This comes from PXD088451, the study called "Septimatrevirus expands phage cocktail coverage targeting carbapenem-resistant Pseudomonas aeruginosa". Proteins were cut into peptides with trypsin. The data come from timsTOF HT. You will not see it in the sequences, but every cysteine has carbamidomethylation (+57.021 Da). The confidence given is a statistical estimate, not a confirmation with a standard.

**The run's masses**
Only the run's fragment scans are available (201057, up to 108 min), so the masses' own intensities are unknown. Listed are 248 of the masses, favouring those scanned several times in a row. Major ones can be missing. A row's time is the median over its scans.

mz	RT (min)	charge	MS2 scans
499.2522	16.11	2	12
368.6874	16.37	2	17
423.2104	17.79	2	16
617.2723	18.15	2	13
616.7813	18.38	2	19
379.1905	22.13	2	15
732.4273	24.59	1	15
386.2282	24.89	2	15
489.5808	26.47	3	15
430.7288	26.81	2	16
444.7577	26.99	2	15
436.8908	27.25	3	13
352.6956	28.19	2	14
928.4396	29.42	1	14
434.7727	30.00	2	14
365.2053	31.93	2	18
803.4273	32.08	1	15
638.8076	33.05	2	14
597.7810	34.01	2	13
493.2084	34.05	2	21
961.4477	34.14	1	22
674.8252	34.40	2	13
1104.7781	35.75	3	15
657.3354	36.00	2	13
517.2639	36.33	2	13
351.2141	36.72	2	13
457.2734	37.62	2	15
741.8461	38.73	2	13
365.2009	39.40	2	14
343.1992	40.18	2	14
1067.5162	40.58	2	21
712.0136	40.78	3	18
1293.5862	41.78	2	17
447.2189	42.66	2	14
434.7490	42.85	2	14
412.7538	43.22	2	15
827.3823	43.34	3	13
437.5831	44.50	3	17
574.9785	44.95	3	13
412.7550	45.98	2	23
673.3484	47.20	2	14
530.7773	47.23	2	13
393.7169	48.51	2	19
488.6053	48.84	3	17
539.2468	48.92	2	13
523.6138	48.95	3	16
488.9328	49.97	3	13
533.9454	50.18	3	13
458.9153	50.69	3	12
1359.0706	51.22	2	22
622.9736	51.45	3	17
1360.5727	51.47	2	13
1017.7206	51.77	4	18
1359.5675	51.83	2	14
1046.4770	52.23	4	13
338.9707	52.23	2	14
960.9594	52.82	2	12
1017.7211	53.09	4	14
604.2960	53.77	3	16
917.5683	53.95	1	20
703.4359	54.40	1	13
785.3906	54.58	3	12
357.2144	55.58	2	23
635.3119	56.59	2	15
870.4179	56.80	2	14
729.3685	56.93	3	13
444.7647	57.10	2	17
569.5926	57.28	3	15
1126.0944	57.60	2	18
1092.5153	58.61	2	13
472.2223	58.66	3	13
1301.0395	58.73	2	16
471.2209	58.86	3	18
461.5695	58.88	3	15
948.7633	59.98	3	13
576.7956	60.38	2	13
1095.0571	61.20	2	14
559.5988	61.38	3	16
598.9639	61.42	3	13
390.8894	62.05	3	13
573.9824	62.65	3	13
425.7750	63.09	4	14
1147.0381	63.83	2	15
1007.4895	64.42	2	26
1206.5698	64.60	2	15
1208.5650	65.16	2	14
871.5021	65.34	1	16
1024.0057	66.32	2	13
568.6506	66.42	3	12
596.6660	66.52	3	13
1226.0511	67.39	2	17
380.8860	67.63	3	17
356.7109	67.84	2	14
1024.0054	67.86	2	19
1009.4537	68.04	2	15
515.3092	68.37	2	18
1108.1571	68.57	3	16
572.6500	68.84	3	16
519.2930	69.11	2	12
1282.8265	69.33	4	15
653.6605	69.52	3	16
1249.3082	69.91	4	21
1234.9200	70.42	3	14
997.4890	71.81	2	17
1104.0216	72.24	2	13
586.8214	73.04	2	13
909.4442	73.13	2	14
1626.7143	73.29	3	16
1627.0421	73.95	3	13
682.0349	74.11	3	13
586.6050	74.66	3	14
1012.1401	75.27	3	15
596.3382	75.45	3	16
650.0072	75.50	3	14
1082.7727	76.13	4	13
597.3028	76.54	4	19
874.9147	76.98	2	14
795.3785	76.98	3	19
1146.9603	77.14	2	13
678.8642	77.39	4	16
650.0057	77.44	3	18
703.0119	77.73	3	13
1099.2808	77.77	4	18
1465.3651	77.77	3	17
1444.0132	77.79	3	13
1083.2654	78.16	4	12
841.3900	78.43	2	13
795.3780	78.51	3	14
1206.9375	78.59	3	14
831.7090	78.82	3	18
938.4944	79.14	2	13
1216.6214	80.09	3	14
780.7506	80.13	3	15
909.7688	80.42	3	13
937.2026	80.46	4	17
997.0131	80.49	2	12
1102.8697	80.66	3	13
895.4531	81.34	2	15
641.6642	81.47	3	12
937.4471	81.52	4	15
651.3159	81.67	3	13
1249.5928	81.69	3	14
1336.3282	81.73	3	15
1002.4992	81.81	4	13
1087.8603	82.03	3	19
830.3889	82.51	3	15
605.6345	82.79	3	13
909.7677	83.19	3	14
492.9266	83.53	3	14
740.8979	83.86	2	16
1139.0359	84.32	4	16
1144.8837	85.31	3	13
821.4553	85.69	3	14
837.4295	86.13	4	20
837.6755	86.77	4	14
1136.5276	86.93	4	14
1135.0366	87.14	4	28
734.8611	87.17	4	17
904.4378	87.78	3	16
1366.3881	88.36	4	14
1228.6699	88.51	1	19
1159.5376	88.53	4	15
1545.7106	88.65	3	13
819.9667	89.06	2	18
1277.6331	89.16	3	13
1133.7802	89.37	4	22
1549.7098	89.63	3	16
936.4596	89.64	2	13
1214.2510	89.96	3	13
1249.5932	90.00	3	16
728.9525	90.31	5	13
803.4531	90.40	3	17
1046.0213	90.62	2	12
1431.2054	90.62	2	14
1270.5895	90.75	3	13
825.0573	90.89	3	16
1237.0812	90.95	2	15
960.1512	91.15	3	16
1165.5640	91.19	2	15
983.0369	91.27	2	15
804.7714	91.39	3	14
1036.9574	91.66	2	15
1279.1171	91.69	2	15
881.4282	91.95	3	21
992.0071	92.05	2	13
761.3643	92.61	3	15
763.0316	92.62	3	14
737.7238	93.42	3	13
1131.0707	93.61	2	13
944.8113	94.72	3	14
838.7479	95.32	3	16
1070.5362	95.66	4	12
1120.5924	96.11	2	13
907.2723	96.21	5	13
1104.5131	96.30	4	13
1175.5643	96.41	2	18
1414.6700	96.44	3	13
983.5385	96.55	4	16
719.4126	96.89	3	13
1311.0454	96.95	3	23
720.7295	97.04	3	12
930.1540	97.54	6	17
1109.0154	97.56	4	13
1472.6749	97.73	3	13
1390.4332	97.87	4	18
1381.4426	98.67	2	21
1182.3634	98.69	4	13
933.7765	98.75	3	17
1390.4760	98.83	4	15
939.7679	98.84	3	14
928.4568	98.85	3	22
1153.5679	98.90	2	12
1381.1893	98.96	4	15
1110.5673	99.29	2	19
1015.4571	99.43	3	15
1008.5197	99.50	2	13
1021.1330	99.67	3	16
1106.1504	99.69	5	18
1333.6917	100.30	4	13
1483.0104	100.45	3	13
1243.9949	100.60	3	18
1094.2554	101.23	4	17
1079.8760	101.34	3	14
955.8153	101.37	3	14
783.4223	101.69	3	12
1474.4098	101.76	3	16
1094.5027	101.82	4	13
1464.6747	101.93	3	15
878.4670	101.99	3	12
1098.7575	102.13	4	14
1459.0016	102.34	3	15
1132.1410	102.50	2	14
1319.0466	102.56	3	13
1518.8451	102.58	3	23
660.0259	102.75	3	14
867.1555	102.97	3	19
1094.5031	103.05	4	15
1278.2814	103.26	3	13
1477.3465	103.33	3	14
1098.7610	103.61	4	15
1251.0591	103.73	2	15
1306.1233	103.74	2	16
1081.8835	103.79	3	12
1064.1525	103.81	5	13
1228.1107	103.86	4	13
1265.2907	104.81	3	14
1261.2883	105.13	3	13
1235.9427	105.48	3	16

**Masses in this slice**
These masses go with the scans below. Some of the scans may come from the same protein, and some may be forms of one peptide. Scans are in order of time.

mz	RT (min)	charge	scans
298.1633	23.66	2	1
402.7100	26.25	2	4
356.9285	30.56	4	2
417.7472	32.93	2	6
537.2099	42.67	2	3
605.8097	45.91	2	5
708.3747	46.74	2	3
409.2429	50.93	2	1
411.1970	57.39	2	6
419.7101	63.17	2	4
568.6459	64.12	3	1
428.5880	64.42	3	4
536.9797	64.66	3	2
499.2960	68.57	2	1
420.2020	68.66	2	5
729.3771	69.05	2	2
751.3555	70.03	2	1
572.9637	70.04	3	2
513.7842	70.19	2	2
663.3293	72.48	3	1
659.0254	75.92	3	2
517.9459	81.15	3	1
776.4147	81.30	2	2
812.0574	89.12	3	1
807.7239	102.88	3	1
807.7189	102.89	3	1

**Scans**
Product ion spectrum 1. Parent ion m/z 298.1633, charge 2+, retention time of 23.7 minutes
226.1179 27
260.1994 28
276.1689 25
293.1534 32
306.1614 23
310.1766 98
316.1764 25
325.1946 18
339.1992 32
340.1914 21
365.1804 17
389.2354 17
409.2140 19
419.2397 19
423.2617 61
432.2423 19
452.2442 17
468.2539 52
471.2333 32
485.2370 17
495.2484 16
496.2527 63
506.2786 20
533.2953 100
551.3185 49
Fragment assignments: -
Peptide: not identified

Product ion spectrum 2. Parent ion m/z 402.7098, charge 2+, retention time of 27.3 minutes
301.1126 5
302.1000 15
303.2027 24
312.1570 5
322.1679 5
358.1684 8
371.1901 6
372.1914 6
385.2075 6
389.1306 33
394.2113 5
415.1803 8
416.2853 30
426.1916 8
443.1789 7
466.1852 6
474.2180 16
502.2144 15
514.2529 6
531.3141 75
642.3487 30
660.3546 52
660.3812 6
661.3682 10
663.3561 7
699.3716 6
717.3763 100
Fragment assignments: {"internal-GED": 302.1000, "y(3)": 303.2027, "y(6)-NH3²⁺": 322.1679, "internal-DIVG": 385.2075, "b(4)": 389.1306, "internal-GEDI": 415.1803, "y(4)": 416.2853, "a(5)": 474.2180, "b(5)": 502.2144, "y(5)": 531.3141, "y(6)-H2O": 642.3487, "y(6)": 660.3546, "y(7)-H2O": 699.3716, "y(7)": 717.3763}
Peptide: SGEDIVGK
Estimated probability: 99%

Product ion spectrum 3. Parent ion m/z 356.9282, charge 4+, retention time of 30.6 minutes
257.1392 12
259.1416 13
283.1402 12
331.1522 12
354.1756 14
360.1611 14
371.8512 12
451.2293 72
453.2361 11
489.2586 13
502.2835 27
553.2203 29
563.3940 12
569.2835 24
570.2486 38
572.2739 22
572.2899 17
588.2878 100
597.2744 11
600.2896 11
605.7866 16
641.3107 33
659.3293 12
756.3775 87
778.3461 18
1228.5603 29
Fragment assignments: {"internal-NPA": 283.1402, "y(9)³⁺": 371.8512, "y(3)": 451.2293, "internal-PDKDN": 570.2486, "y(4)": 588.2878, "y(10)-H2O²⁺": 605.7866, "y(5)-H2O": 641.3107, "y(5)": 659.3293, "y(6)": 756.3775, "y(10)": 1228.5603}
Peptide: VPDKDNPAHFER
Estimated probability: 95%

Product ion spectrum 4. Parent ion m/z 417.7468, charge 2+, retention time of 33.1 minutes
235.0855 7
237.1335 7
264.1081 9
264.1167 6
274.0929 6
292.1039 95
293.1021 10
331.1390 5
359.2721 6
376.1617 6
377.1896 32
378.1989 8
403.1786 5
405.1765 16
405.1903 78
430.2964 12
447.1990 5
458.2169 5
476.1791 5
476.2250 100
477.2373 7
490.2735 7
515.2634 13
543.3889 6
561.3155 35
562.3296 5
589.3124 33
Fragment assignments: -
Peptide: no reliable match

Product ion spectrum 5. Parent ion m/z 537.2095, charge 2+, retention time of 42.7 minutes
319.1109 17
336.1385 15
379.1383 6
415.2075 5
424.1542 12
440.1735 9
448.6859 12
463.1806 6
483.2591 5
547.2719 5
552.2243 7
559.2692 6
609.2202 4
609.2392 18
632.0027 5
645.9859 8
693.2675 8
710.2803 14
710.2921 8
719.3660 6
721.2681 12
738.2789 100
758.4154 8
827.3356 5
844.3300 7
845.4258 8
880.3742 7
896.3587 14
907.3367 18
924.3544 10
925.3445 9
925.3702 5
Fragment assignments: {"y(2)": 336.1385, "b(4)": 424.1542, "b(5)": 552.2243, "b(6)": 609.2392, "a(7)": 710.2803, "b(7)": 738.2789, "y(7)": 844.3300, "a(8)": 896.3587, "b(8)-NH3": 907.3367, "b(8)": 924.3544}
Peptide: DNGHQGEWM
Estimated probability: 99%

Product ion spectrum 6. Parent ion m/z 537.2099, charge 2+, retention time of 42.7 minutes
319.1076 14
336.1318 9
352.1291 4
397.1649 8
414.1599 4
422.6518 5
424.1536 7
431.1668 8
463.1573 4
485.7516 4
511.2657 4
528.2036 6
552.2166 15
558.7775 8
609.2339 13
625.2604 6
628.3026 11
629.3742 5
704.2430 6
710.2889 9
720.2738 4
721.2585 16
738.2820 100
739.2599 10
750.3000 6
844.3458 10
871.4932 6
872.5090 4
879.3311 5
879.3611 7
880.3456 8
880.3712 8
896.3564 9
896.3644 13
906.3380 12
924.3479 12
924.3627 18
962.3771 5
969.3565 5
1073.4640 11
The same precursor as scan 5 and at about the same time. The peaks in common include scan 5's b(4), b(5), b(6), b(7), b(8), y(2) and y(7).
Fragment assignments: {"y(2)": 336.1318, "y(7)-NH3²⁺": 414.1599, "b(4)": 424.1536, "prec-H2O²⁺": 528.2036, "b(5)": 552.2166, "b(6)": 609.2339, "a(7)": 710.2889, "b(7)-H2O": 720.2738, "b(7)-NH3": 721.2585, "b(7)": 738.2820, "y(7)": 844.3458, "a(8)": 896.3644, "b(8)-H2O": 906.3380, "b(8)": 924.3627}
Peptide: DNGHQGEWM
Estimated probability: 99%

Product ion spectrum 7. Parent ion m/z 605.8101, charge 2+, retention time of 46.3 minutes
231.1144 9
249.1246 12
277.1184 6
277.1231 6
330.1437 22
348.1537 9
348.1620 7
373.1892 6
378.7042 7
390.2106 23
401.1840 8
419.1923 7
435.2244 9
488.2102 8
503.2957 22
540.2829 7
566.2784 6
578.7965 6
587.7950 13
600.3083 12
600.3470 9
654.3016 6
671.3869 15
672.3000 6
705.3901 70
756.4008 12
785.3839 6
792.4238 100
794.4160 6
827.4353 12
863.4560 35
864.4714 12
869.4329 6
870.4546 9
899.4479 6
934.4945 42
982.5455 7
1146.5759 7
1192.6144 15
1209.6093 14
Fragment assignments: {"a(2)": 249.1246, "b(2)": 277.1184, "b(3)-H2O": 330.1437, "b(3)": 348.1537, "y(4)-NH3": 373.1892, "y(4)": 390.2106, "b(4)-H2O": 401.1840, "b(4)": 419.1923, "b(5)-H2O": 488.2102, "y(5)": 503.2957, "y(7)": 705.3901, "y(8)": 792.4238, "y(9)": 863.4560, "y(10)": 934.4945}
Peptide: EFAASTTLSAGR
Estimated probability: 99%

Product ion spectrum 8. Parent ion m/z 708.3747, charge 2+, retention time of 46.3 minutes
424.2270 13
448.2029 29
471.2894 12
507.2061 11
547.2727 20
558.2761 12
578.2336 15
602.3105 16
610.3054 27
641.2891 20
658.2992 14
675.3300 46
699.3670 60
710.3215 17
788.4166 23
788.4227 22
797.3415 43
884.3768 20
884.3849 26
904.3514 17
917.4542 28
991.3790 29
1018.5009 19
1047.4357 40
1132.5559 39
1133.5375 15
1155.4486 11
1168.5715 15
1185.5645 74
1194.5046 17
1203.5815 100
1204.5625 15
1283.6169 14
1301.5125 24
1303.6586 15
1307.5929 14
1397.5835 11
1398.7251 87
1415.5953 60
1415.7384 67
Fragment assignments: {"y(4)": 448.2029, "y(5)": 547.2727, "y(6)-NH3": 658.2992, "y(6)": 675.3300, "prec-H2O²⁺": 699.3670, "y(7)": 788.4166, "y(8)": 917.4542, "y(9)": 1018.5009, "y(10)": 1132.5559, "y(11)-H2O": 1185.5645, "y(11)": 1203.5815, "prec": 1415.7384}
Peptide: IVANTEIQVGEDK
Estimated probability: 99%

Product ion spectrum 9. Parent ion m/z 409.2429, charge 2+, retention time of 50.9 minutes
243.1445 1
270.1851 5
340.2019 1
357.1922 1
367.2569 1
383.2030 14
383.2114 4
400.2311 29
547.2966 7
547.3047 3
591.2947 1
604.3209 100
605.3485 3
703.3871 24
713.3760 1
Fragment assignments: {"b(3)": 270.1851, "y(4)-NH3": 383.2030, "y(4)": 400.2311, "y(5)": 547.2966, "y(6)": 604.3209, "y(7)": 703.3871}
Peptide: LVGFPGAR picked at isotope +1
Estimated probability: 99%

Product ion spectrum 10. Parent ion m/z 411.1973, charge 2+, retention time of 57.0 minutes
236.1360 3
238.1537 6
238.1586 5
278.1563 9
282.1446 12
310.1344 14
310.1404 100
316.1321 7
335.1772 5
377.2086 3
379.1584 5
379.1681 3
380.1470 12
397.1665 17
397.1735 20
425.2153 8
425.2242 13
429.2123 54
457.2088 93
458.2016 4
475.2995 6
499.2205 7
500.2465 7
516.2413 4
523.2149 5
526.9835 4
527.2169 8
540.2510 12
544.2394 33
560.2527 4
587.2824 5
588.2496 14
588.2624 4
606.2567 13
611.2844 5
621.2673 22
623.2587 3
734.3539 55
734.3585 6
Fragment assignments: {"y(2)": 278.1563, "b(3)": 282.1446, "b(4)-H2O": 379.1584, "b(4)-NH3": 380.1470, "b(4)": 397.1735, "y(3)": 425.2242, "y(4)-NH3": 523.2149, "b(5)-NH3": 527.2169, "y(4)": 540.2510, "b(5)": 544.2394, "y(5)": 611.2844}
Peptide: N[Ammonia-loss]LADFMK
Estimated probability: 50%
Next best: something unlisted (prob. 50%)

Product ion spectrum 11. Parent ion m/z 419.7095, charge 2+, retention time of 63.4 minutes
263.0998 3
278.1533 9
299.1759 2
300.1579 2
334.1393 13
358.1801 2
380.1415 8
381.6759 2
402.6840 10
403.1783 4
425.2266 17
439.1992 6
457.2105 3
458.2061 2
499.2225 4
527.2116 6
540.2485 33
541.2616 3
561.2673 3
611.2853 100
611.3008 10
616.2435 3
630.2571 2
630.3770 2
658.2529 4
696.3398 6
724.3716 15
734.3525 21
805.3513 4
Fragment assignments: {"y(2)": 278.1533, "internal-LAD": 300.1579, "internal-ADF": 334.1393, "y(3)": 425.2266, "y(4)": 540.2485, "b(5)": 561.2673, "y(5)": 611.2853, "y(6)": 724.3716}
Peptide: NLADFMK
Estimated probability: 99%

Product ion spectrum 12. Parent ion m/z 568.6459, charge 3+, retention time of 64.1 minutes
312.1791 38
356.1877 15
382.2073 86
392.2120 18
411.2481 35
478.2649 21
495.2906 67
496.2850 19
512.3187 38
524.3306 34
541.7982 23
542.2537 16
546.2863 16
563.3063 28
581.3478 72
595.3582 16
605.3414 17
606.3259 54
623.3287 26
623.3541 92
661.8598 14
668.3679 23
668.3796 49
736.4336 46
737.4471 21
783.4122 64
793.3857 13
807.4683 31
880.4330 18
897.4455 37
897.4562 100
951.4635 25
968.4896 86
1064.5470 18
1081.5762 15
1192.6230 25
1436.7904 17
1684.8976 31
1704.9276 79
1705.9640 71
Fragment assignments: {"y(2)": 312.1791, "b(4)": 382.2073, "y(7)²⁺": 392.2120, "y(3)": 411.2481, "b(5)-NH3": 478.2649, "b(5)": 495.2906, "y(4)": 524.3306, "y(5)": 581.3478, "a(6)": 595.3582, "b(6)-H2O": 605.3414, "b(6)-NH3": 606.3259, "b(6)": 623.3541, "y(12)²⁺": 661.8598, "y(6)": 668.3796, "b(7)": 736.4336, "y(7)": 783.4122, "b(8)": 807.4683, "y(8)-NH3": 880.4330, "y(8)": 897.4562, "y(9)-NH3": 951.4635, "y(9)": 968.4896, "y(10)-NH3": 1064.5470, "y(10)": 1081.5762, "y(11)-NH3": 1192.6230}
Peptide: PGLNIQIANDSGLVHR
Estimated probability: 99%

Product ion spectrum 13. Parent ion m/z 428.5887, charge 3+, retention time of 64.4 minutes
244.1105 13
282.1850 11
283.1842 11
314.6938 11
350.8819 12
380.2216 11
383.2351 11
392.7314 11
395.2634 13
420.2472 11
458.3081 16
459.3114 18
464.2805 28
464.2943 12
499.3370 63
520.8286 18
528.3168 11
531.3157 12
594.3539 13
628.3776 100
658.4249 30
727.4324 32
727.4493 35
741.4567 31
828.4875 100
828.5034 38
Fragment assignments: {"b(2)": 244.1105, "y(5)²⁺": 314.6938, "y(3)-NH3": 383.2351, "y(8)²⁺": 464.2805, "y(4)": 499.3370, "y(9)²⁺": 520.8286, "y(5)": 628.3776, "y(6)": 727.4493, "y(7)": 828.4875}
Peptide: GWLVTVEVKPR
Estimated probability: 99%

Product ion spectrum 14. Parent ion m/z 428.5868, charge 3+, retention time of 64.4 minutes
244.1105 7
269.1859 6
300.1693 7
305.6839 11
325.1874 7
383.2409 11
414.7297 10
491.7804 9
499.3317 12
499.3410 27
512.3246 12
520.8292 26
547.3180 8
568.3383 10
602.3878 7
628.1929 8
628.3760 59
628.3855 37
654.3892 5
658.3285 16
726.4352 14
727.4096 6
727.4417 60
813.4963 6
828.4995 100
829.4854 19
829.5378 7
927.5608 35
Same precursor as scan 13 and at about the same time. Recurring here: that scan's b(2), y(4), y(5), y(6), y(7) and y(9)²⁺.
Fragment assignments: {"b(2)": 244.1105, "internal-WL": 300.1693, "y(5)-H2O²⁺": 305.6839, "y(3)-NH3": 383.2409, "y(4)": 499.3317, "y(9)²⁺": 520.8292, "y(5)": 628.3760, "y(6)": 727.4417, "y(7)": 828.4995, "y(8)": 927.5608}
Peptide: GWLVTVEVKPR
Estimated probability: 99%

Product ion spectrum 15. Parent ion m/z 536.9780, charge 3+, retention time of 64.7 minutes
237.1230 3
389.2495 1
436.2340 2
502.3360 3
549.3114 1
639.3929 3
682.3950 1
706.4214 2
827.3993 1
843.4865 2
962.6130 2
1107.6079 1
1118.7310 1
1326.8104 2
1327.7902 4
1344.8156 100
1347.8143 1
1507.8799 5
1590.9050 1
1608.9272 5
Fragment assignments: {"a(2)": 237.1230, "y(3)": 389.2495, "y(4)": 502.3360, "y(5)": 639.3929, "y(8)": 962.6130, "b(9)": 1107.6079, "y(9)": 1118.7310, "y(11)-H2O": 1326.8104, "y(11)-NH3": 1327.7902, "y(11)": 1344.8156, "y(12)": 1507.8799, "prec": 1608.9272}
Peptide: TYPERPLLHLLTR
Estimated probability: 99%

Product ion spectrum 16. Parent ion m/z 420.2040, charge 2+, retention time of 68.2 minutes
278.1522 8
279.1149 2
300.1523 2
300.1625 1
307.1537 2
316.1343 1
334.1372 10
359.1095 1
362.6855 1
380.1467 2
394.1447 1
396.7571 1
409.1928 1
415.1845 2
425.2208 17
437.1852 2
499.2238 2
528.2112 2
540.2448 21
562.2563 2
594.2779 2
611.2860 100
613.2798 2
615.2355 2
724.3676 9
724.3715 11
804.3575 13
Compared with scan 11, the neutral mass is about 0.99 Da heavier. The peaks in common include scan 11's y(2), y(3), y(4), y(5) and y(6). Shifted by that mass: that scan's b(5) to 562.2563.
Fragment assignments: {"y(2)": 278.1522, "internal-FM": 279.1149, "b(3)": 300.1523, "internal-ADF": 334.1372, "y(6)²⁺": 362.6855, "internal-DFM": 394.1447, "b(4)": 415.1845, "y(3)": 425.2208, "y(4)": 540.2448, "b(5)": 562.2563, "y(5)": 611.2860, "y(6)": 724.3715}
Peptide: N[Deamidated]LADFMK
Estimated probability: 99%

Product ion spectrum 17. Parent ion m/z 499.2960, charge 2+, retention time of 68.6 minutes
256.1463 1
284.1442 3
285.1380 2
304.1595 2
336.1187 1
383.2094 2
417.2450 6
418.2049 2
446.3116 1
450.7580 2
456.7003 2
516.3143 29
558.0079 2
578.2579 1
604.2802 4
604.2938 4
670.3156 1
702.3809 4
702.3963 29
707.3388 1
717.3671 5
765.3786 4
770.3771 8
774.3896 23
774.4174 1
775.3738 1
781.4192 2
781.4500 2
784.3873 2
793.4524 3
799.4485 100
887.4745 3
Fragment assignments: {"y(2)": 304.1595, "internal-VPW": 383.2094, "y(3)": 417.2450, "y(4)": 516.3143, "y(5)": 702.3963, "y(6)": 799.4485}
Peptide: VVPWVLER
Estimated probability: 99%

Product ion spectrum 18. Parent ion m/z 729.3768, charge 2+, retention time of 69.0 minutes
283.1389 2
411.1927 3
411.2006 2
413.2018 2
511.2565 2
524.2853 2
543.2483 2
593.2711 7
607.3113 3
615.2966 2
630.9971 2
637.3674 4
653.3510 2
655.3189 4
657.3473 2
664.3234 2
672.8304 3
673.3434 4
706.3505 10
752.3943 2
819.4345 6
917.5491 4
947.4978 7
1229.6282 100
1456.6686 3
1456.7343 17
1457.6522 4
Fragment assignments: {"internal-PGQ": 283.1389, "internal-PGQQ": 411.2006, "b(5)": 511.2565, "internal-PGQQI": 524.2853, "y(4)": 593.2711, "internal-PGQQII": 637.3674, "y(11)-NH3²⁺": 664.3234, "y(11)²⁺": 672.8304, "y(5)": 706.3505, "b(7)": 752.3943, "y(6)": 819.4345, "y(7)": 947.4978, "y(10)": 1229.6282}
Peptide: IDPGQQIIAEW[Dioxidation]R
Estimated probability: 85%
Next best: something unlisted (prob. 15%)

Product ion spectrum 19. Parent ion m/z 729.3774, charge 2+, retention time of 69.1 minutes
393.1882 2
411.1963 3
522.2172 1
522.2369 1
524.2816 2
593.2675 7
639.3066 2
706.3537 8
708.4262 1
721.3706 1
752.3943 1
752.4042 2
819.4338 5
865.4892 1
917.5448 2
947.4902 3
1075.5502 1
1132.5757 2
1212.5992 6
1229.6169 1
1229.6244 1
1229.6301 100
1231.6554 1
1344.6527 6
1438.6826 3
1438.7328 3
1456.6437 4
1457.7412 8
The same precursor as scan 18 and at about the same time. Recurring here: scan 18's b(7), y(4), y(5), y(6), y(7) and y(10).
Fragment assignments: {"y(2)": 393.1882, "internal-PGQQ": 411.1963, "y(3)": 522.2369, "internal-PGQQI": 524.2816, "y(4)": 593.2675, "b(6)": 639.3066, "y(5)": 706.3537, "b(7)": 752.3943, "y(6)": 819.4338, "b(8)": 865.4892, "y(7)": 947.4902, "y(8)": 1075.5502, "y(9)": 1132.5757, "y(10)-NH3": 1212.5992, "y(10)": 1229.6301, "y(11)": 1344.6527, "prec": 1457.7412}
Peptide: IDPGQQIIAEW[Dioxidation]R
Estimated probability: 90%

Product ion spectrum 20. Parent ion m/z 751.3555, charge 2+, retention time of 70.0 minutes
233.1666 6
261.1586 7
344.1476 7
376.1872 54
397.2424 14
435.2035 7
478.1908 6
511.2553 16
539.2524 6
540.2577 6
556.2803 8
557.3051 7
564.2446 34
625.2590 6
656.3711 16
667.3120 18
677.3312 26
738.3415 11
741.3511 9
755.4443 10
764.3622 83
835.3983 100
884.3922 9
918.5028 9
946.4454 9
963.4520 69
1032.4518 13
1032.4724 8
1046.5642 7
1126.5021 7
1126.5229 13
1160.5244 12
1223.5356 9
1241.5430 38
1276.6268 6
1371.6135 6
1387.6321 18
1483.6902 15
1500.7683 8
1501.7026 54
Fragment assignments: {"a(2)": 233.1666, "b(2)": 261.1586, "b(3)": 376.1872, "y(3)": 435.2035, "internal-DYQA": 478.1908, "a(4)": 511.2553, "b(4)": 539.2524, "y(4)": 564.2446, "b(5)": 667.3120, "y(5)": 677.3312, "b(6)": 738.3415, "y(6)": 764.3622, "y(7)": 835.3983, "y(8)-NH3": 946.4454, "y(8)": 963.4520, "y(9)": 1126.5229, "y(10)-H2O": 1223.5356, "y(10)": 1241.5430, "prec": 1501.7026}
Peptide: LFDYQASLEEMR
Estimated probability: 99%
Probable second peptide in the scan: DLDLQYVVQGGPAK, charge 2, m/z 751.90; its peaks: b(3) 344.1476, y(6) 557.3051, y(7) 656.3711, y(8) 755.4443, y(9) 918.5028, y(10) 1046.5642

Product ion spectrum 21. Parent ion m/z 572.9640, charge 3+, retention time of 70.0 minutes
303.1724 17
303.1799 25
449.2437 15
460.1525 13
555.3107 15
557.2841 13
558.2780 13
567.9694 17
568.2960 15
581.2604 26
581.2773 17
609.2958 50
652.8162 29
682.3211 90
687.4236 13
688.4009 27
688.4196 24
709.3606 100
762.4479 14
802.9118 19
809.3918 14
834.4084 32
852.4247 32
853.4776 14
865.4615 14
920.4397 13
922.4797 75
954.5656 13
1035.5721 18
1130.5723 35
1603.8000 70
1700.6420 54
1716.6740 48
Fragment assignments: {"y(2)": 303.1799, "y(4)": 581.2604, "y(10)²⁺": 609.2958, "y(11)²⁺": 652.8162, "y(5)": 682.3211, "y(12)²⁺": 709.3606, "y(7)-H2O": 834.4084, "y(7)": 852.4247, "b(7)": 865.4615, "b(8)": 922.4797, "b(9)": 1035.5721, "y(13)": 1603.8000}
Peptide: LWLSHDLGITYDQR
Estimated probability: 99%

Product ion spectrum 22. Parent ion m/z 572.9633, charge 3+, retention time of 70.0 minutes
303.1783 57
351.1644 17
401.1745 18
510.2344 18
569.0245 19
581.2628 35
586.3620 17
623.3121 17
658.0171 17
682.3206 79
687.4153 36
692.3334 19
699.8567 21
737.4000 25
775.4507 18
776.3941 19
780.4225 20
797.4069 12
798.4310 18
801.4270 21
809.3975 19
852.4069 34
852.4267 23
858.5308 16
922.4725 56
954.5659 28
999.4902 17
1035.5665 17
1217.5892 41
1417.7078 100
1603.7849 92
The same precursor as scan 21 and at about the same time. The peaks in common include that scan's b(8), b(9), y(2), y(4), y(5), y(7) and y(13).
Fragment assignments: {"y(2)": 303.1783, "y(3)-NH3": 401.1745, "y(4)": 581.2628, "y(5)": 682.3206, "y(7)": 852.4267, "b(8)": 922.4725, "b(9)": 1035.5665, "y(10)": 1217.5892, "y(12)": 1417.7078, "y(13)": 1603.7849}
Peptide: LWLSHDLGITYDQR
Estimated probability: 99%

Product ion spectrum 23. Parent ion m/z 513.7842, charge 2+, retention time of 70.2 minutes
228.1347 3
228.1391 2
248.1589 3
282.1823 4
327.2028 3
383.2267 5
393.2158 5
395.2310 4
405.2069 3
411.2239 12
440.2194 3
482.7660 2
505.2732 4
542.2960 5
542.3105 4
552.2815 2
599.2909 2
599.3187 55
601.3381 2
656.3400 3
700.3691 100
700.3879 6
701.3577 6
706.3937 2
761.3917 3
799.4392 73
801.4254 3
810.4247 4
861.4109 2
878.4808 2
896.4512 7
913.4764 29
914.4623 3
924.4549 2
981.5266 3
Fragment assignments: {"b(2)": 228.1347, "y(2)": 248.1589, "b(3)": 327.2028, "y(3)": 395.2310, "b(4)-NH3": 411.2239, "prec-NH3²⁺": 505.2732, "y(4)": 542.2960, "y(5)": 599.3187, "y(6)": 700.3691, "b(7)-H2O": 761.3917, "y(7)": 799.4392, "y(8)-NH3": 896.4512, "y(8)": 913.4764}
Peptide: LNVTGFFTK
Estimated probability: 99%

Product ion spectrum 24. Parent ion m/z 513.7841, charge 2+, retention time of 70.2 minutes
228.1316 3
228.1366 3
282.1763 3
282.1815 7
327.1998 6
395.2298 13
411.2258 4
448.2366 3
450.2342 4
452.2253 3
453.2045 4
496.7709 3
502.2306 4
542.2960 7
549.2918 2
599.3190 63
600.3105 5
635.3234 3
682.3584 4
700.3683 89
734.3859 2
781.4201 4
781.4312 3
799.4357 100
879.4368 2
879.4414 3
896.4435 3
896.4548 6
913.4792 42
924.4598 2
The same precursor as scan 23 and at about the same time. Shared peaks include scan 23's b(2), b(3), y(3), y(4), y(5), y(6), y(7) and y(8).
Fragment assignments: {"b(2)": 228.1366, "b(3)": 327.1998, "y(3)": 395.2298, "b(4)-NH3": 411.2258, "y(8)-H2O²⁺": 448.2366, "y(4)": 542.2960, "y(5)": 599.3190, "y(6)-H2O": 682.3584, "y(6)": 700.3683, "y(7)-H2O": 781.4201, "y(7)": 799.4357, "y(8)-NH3": 896.4548, "y(8)": 913.4792}
Peptide: LNVTGFFTK
Estimated probability: 99%

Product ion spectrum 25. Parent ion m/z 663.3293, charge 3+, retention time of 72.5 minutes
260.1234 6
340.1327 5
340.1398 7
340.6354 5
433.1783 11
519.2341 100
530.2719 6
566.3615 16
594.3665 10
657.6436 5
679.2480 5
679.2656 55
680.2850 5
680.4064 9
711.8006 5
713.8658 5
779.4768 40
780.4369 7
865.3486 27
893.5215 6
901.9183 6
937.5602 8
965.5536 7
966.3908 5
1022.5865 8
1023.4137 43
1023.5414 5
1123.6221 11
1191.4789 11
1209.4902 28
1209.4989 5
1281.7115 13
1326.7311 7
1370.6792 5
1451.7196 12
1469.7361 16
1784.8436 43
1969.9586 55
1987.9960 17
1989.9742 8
Fragment assignments: {"y(4)²⁺": 260.1234, "y(5)²⁺": 340.1327, "y(6)²⁺": 433.1783, "y(4)": 519.2341, "b(6)": 566.3615, "prec-NH3³⁺": 657.6436, "y(5)": 679.2656, "b(7)": 680.4064, "y(11)²⁺": 711.8006, "b(8)": 779.4768, "y(6)": 865.3486, "y(15)²⁺": 901.9183, "a(9)": 937.5602, "b(9)": 965.5536, "y(7)": 966.3908, "b(10)": 1022.5865, "y(8)": 1023.4137, "b(11)": 1123.6221, "y(9)-H2O": 1191.4789, "y(9)": 1209.4902, "b(13)-H2O": 1451.7196, "b(13)": 1469.7361, "y(15)-H2O": 1784.8436}
Peptide: GKPALVNVWGTWCPSCR
Estimated probability: 99%

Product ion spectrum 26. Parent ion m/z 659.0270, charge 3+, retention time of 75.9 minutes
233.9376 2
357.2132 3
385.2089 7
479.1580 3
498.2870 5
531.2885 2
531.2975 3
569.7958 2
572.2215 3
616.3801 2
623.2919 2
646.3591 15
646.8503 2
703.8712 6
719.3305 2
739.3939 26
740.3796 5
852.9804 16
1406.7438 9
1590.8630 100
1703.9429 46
Fragment assignments: {"a(4)": 357.2132, "b(4)": 385.2089, "b(5)": 498.2870, "b(11)²⁺": 569.7958, "y(11)²⁺": 646.3591, "y(12)²⁺": 703.8712, "y(13)²⁺": 739.3939, "y(12)": 1406.7438, "y(14)": 1590.8630, "y(15)": 1703.9429}
Peptide: N[Deamidated]GVIIADNRPSFSLTITR
Estimated probability: 60%
Next best: something unlisted (prob. 40%)

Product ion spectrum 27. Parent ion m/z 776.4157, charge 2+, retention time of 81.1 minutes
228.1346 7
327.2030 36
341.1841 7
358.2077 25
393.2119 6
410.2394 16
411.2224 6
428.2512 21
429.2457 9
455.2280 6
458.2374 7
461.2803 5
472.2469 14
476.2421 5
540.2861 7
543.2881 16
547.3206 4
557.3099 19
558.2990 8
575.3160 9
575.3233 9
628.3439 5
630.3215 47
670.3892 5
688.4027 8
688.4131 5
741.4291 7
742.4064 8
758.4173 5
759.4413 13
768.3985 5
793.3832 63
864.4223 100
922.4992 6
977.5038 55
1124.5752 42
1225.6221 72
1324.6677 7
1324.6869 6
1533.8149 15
Fragment assignments: {"b(2)": 228.1346, "b(3)": 327.2030, "y(3)-NH3": 341.1841, "y(3)": 358.2077, "b(4)-H2O": 410.2394, "b(4)-NH3": 411.2224, "b(4)": 428.2512, "y(4)-NH3": 455.2280, "y(4)": 472.2469, "y(5)": 543.2881, "a(5)": 547.3206, "b(5)-H2O": 557.3099, "b(5)-NH3": 558.2990, "b(5)": 575.3160, "y(6)": 630.3215, "b(6)-H2O": 670.3892, "b(6)": 688.4027, "b(7)-H2O": 741.4291, "b(7)-NH3": 742.4064, "b(7)": 759.4413, "y(7)": 793.3832, "y(8)": 864.4223, "b(8)": 922.4992, "y(9)": 977.5038, "y(10)": 1124.5752, "y(11)": 1225.6221, "y(12)": 1324.6869}
Peptide: NLVTFLAYSANPNK
Estimated probability: 99%

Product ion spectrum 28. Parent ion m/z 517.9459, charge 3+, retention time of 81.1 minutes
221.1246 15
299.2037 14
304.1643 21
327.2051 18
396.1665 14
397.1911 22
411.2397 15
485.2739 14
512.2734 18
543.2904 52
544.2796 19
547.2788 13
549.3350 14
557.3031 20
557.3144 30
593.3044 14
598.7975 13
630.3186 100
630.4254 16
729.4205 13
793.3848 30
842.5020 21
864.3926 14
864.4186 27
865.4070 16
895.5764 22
Same neutral mass as scan 27, at another charge and at about the same time. Shared peaks include scan 27's b(3), y(5), y(6), y(7) and y(8).
Fragment assignments: {"a(3)": 299.2037, "b(3)": 327.2051, "y(7)²⁺": 397.1911, "prec-NH3³⁺": 512.2734, "y(5)": 543.2904, "b(5)-H2O": 557.3031, "y(6)": 630.3186, "y(7)": 793.3848, "y(8)": 864.4186}
Peptide: NLVTFLAYSANPNK
Estimated probability: 90%

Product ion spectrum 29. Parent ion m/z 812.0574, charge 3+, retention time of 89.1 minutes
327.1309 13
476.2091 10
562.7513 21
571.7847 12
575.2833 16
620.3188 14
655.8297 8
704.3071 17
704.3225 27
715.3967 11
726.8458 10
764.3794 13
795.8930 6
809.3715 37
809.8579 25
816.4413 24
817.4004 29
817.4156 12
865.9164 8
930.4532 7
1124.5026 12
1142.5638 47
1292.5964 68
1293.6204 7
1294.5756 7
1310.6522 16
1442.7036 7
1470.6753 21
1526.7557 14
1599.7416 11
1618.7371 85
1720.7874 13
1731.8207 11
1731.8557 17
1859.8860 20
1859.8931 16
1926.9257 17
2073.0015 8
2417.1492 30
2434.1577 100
Fragment assignments: {"internal-PND": 327.1309, "y(4)": 476.2091, "y(9)²⁺": 562.7513, "b(10)²⁺": 571.7847, "y(5)": 575.2833, "b(11)²⁺": 620.3188, "b(12)²⁺": 655.8297, "y(12)²⁺": 704.3071, "y(6)": 704.3225, "b(6)": 715.3967, "b(13)-H2O²⁺": 726.8458, "b(14)²⁺": 809.3715, "y(14)²⁺": 809.8579, "b(7)": 816.4413, "y(7)": 817.4004, "b(15)²⁺": 865.9164, "b(16)²⁺": 930.4532, "y(9)": 1124.5026, "b(10)": 1142.5638, "y(11)": 1292.5964, "b(12)-NH3": 1293.6204, "b(12)": 1310.6522, "b(13)": 1470.6753, "b(14)-H2O": 1599.7416, "y(14)": 1618.7371, "b(16)": 1859.8860, "prec": 2434.1577}
Peptide: FHLGLFTPNDPACFIEVDGER
Estimated probability: 99%

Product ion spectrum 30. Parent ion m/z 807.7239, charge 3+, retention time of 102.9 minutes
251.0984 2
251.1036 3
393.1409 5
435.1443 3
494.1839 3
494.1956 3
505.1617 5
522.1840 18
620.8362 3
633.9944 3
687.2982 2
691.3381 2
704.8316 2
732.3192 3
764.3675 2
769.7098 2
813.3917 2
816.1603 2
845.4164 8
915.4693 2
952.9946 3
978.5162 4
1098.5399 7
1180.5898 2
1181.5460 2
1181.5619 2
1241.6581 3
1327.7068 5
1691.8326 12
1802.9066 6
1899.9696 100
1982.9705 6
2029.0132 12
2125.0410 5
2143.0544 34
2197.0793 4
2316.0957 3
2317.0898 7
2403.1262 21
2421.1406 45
Fragment assignments: {"a(2)": 251.1036, "b(3)": 393.1409, "b(4)-NH3": 505.1617, "b(4)": 522.1840, "y(11)²⁺": 704.8316, "b(6)": 732.3192, "y(14)²⁺": 845.4164, "y(15)": 1802.9066, "y(16)": 1899.9696, "y(17)": 2029.0132, "y(18)-H2O": 2125.0410, "y(18)": 2143.0544, "prec": 2421.1406}
Peptide: DYNEPLPALSLMYHLSDEWK
Estimated probability: 90%

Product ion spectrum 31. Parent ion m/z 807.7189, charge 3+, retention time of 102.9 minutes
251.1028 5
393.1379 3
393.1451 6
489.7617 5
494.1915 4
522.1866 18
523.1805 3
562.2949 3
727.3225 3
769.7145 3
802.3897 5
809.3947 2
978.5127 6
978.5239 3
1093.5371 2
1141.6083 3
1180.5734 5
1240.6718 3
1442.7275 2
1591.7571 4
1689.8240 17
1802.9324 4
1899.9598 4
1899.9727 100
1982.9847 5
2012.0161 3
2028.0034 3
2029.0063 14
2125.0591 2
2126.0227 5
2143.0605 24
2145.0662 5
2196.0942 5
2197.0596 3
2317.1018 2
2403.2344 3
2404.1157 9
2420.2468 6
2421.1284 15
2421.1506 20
Same precursor as scan 30 and at about the same time. Shared peaks include that scan's b(3), b(4), y(15), y(16), y(17) and y(18).
Fragment assignments: {"a(2)": 251.1028, "b(3)": 393.1379, "a(4)": 494.1915, "b(4)": 522.1866, "y(14)": 1689.8240, "y(15)": 1802.9324, "y(16)": 1899.9727, "y(17)-NH3": 2012.0161, "y(17)": 2029.0063, "y(18)-H2O": 2125.0591, "y(18)-NH3": 2126.0227, "y(18)": 2143.0605, "prec": 2421.1506}
Peptide: DYNEPLPALSLMYHLSDEWK
Estimated probability: 90%

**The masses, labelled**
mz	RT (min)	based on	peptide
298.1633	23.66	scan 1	unknown
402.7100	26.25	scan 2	SGEDIVGK
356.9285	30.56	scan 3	VPDKDNPAHFER
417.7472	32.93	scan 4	unknown
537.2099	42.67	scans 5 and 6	DNGHQGEWM
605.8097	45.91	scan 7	EFAASTTLSAGR
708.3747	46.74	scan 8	IVANTEIQVGEDK
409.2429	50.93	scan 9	LVGFPGAR picked at isotope +1
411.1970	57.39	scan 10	N[Ammonia-loss]LADFMK (uncertain)
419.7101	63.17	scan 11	NLADFMK
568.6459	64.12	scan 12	PGLNIQIANDSGLVHR
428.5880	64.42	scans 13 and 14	GWLVTVEVKPR
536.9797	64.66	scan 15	TYPERPLLHLLTR
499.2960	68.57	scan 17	VVPWVLER
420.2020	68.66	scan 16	N[Deamidated]LADFMK
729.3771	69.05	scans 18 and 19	IDPGQQIIAEW[Dioxidation]R
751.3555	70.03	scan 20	LFDYQASLEEMR
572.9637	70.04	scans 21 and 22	LWLSHDLGITYDQR
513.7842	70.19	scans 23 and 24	LNVTGFFTK
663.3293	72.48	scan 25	GKPALVNVWGTWCPSCR
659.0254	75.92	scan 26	N[Deamidated]GVIIADNRPSFSLTITR (uncertain)
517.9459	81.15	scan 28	NLVTFLAYSANPNK
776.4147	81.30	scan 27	NLVTFLAYSANPNK
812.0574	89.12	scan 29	FHLGLFTPNDPACFIEVDGER
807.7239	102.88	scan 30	DYNEPLPALSLMYHLSDEWK
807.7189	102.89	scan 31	DYNEPLPALSLMYHLSDEWK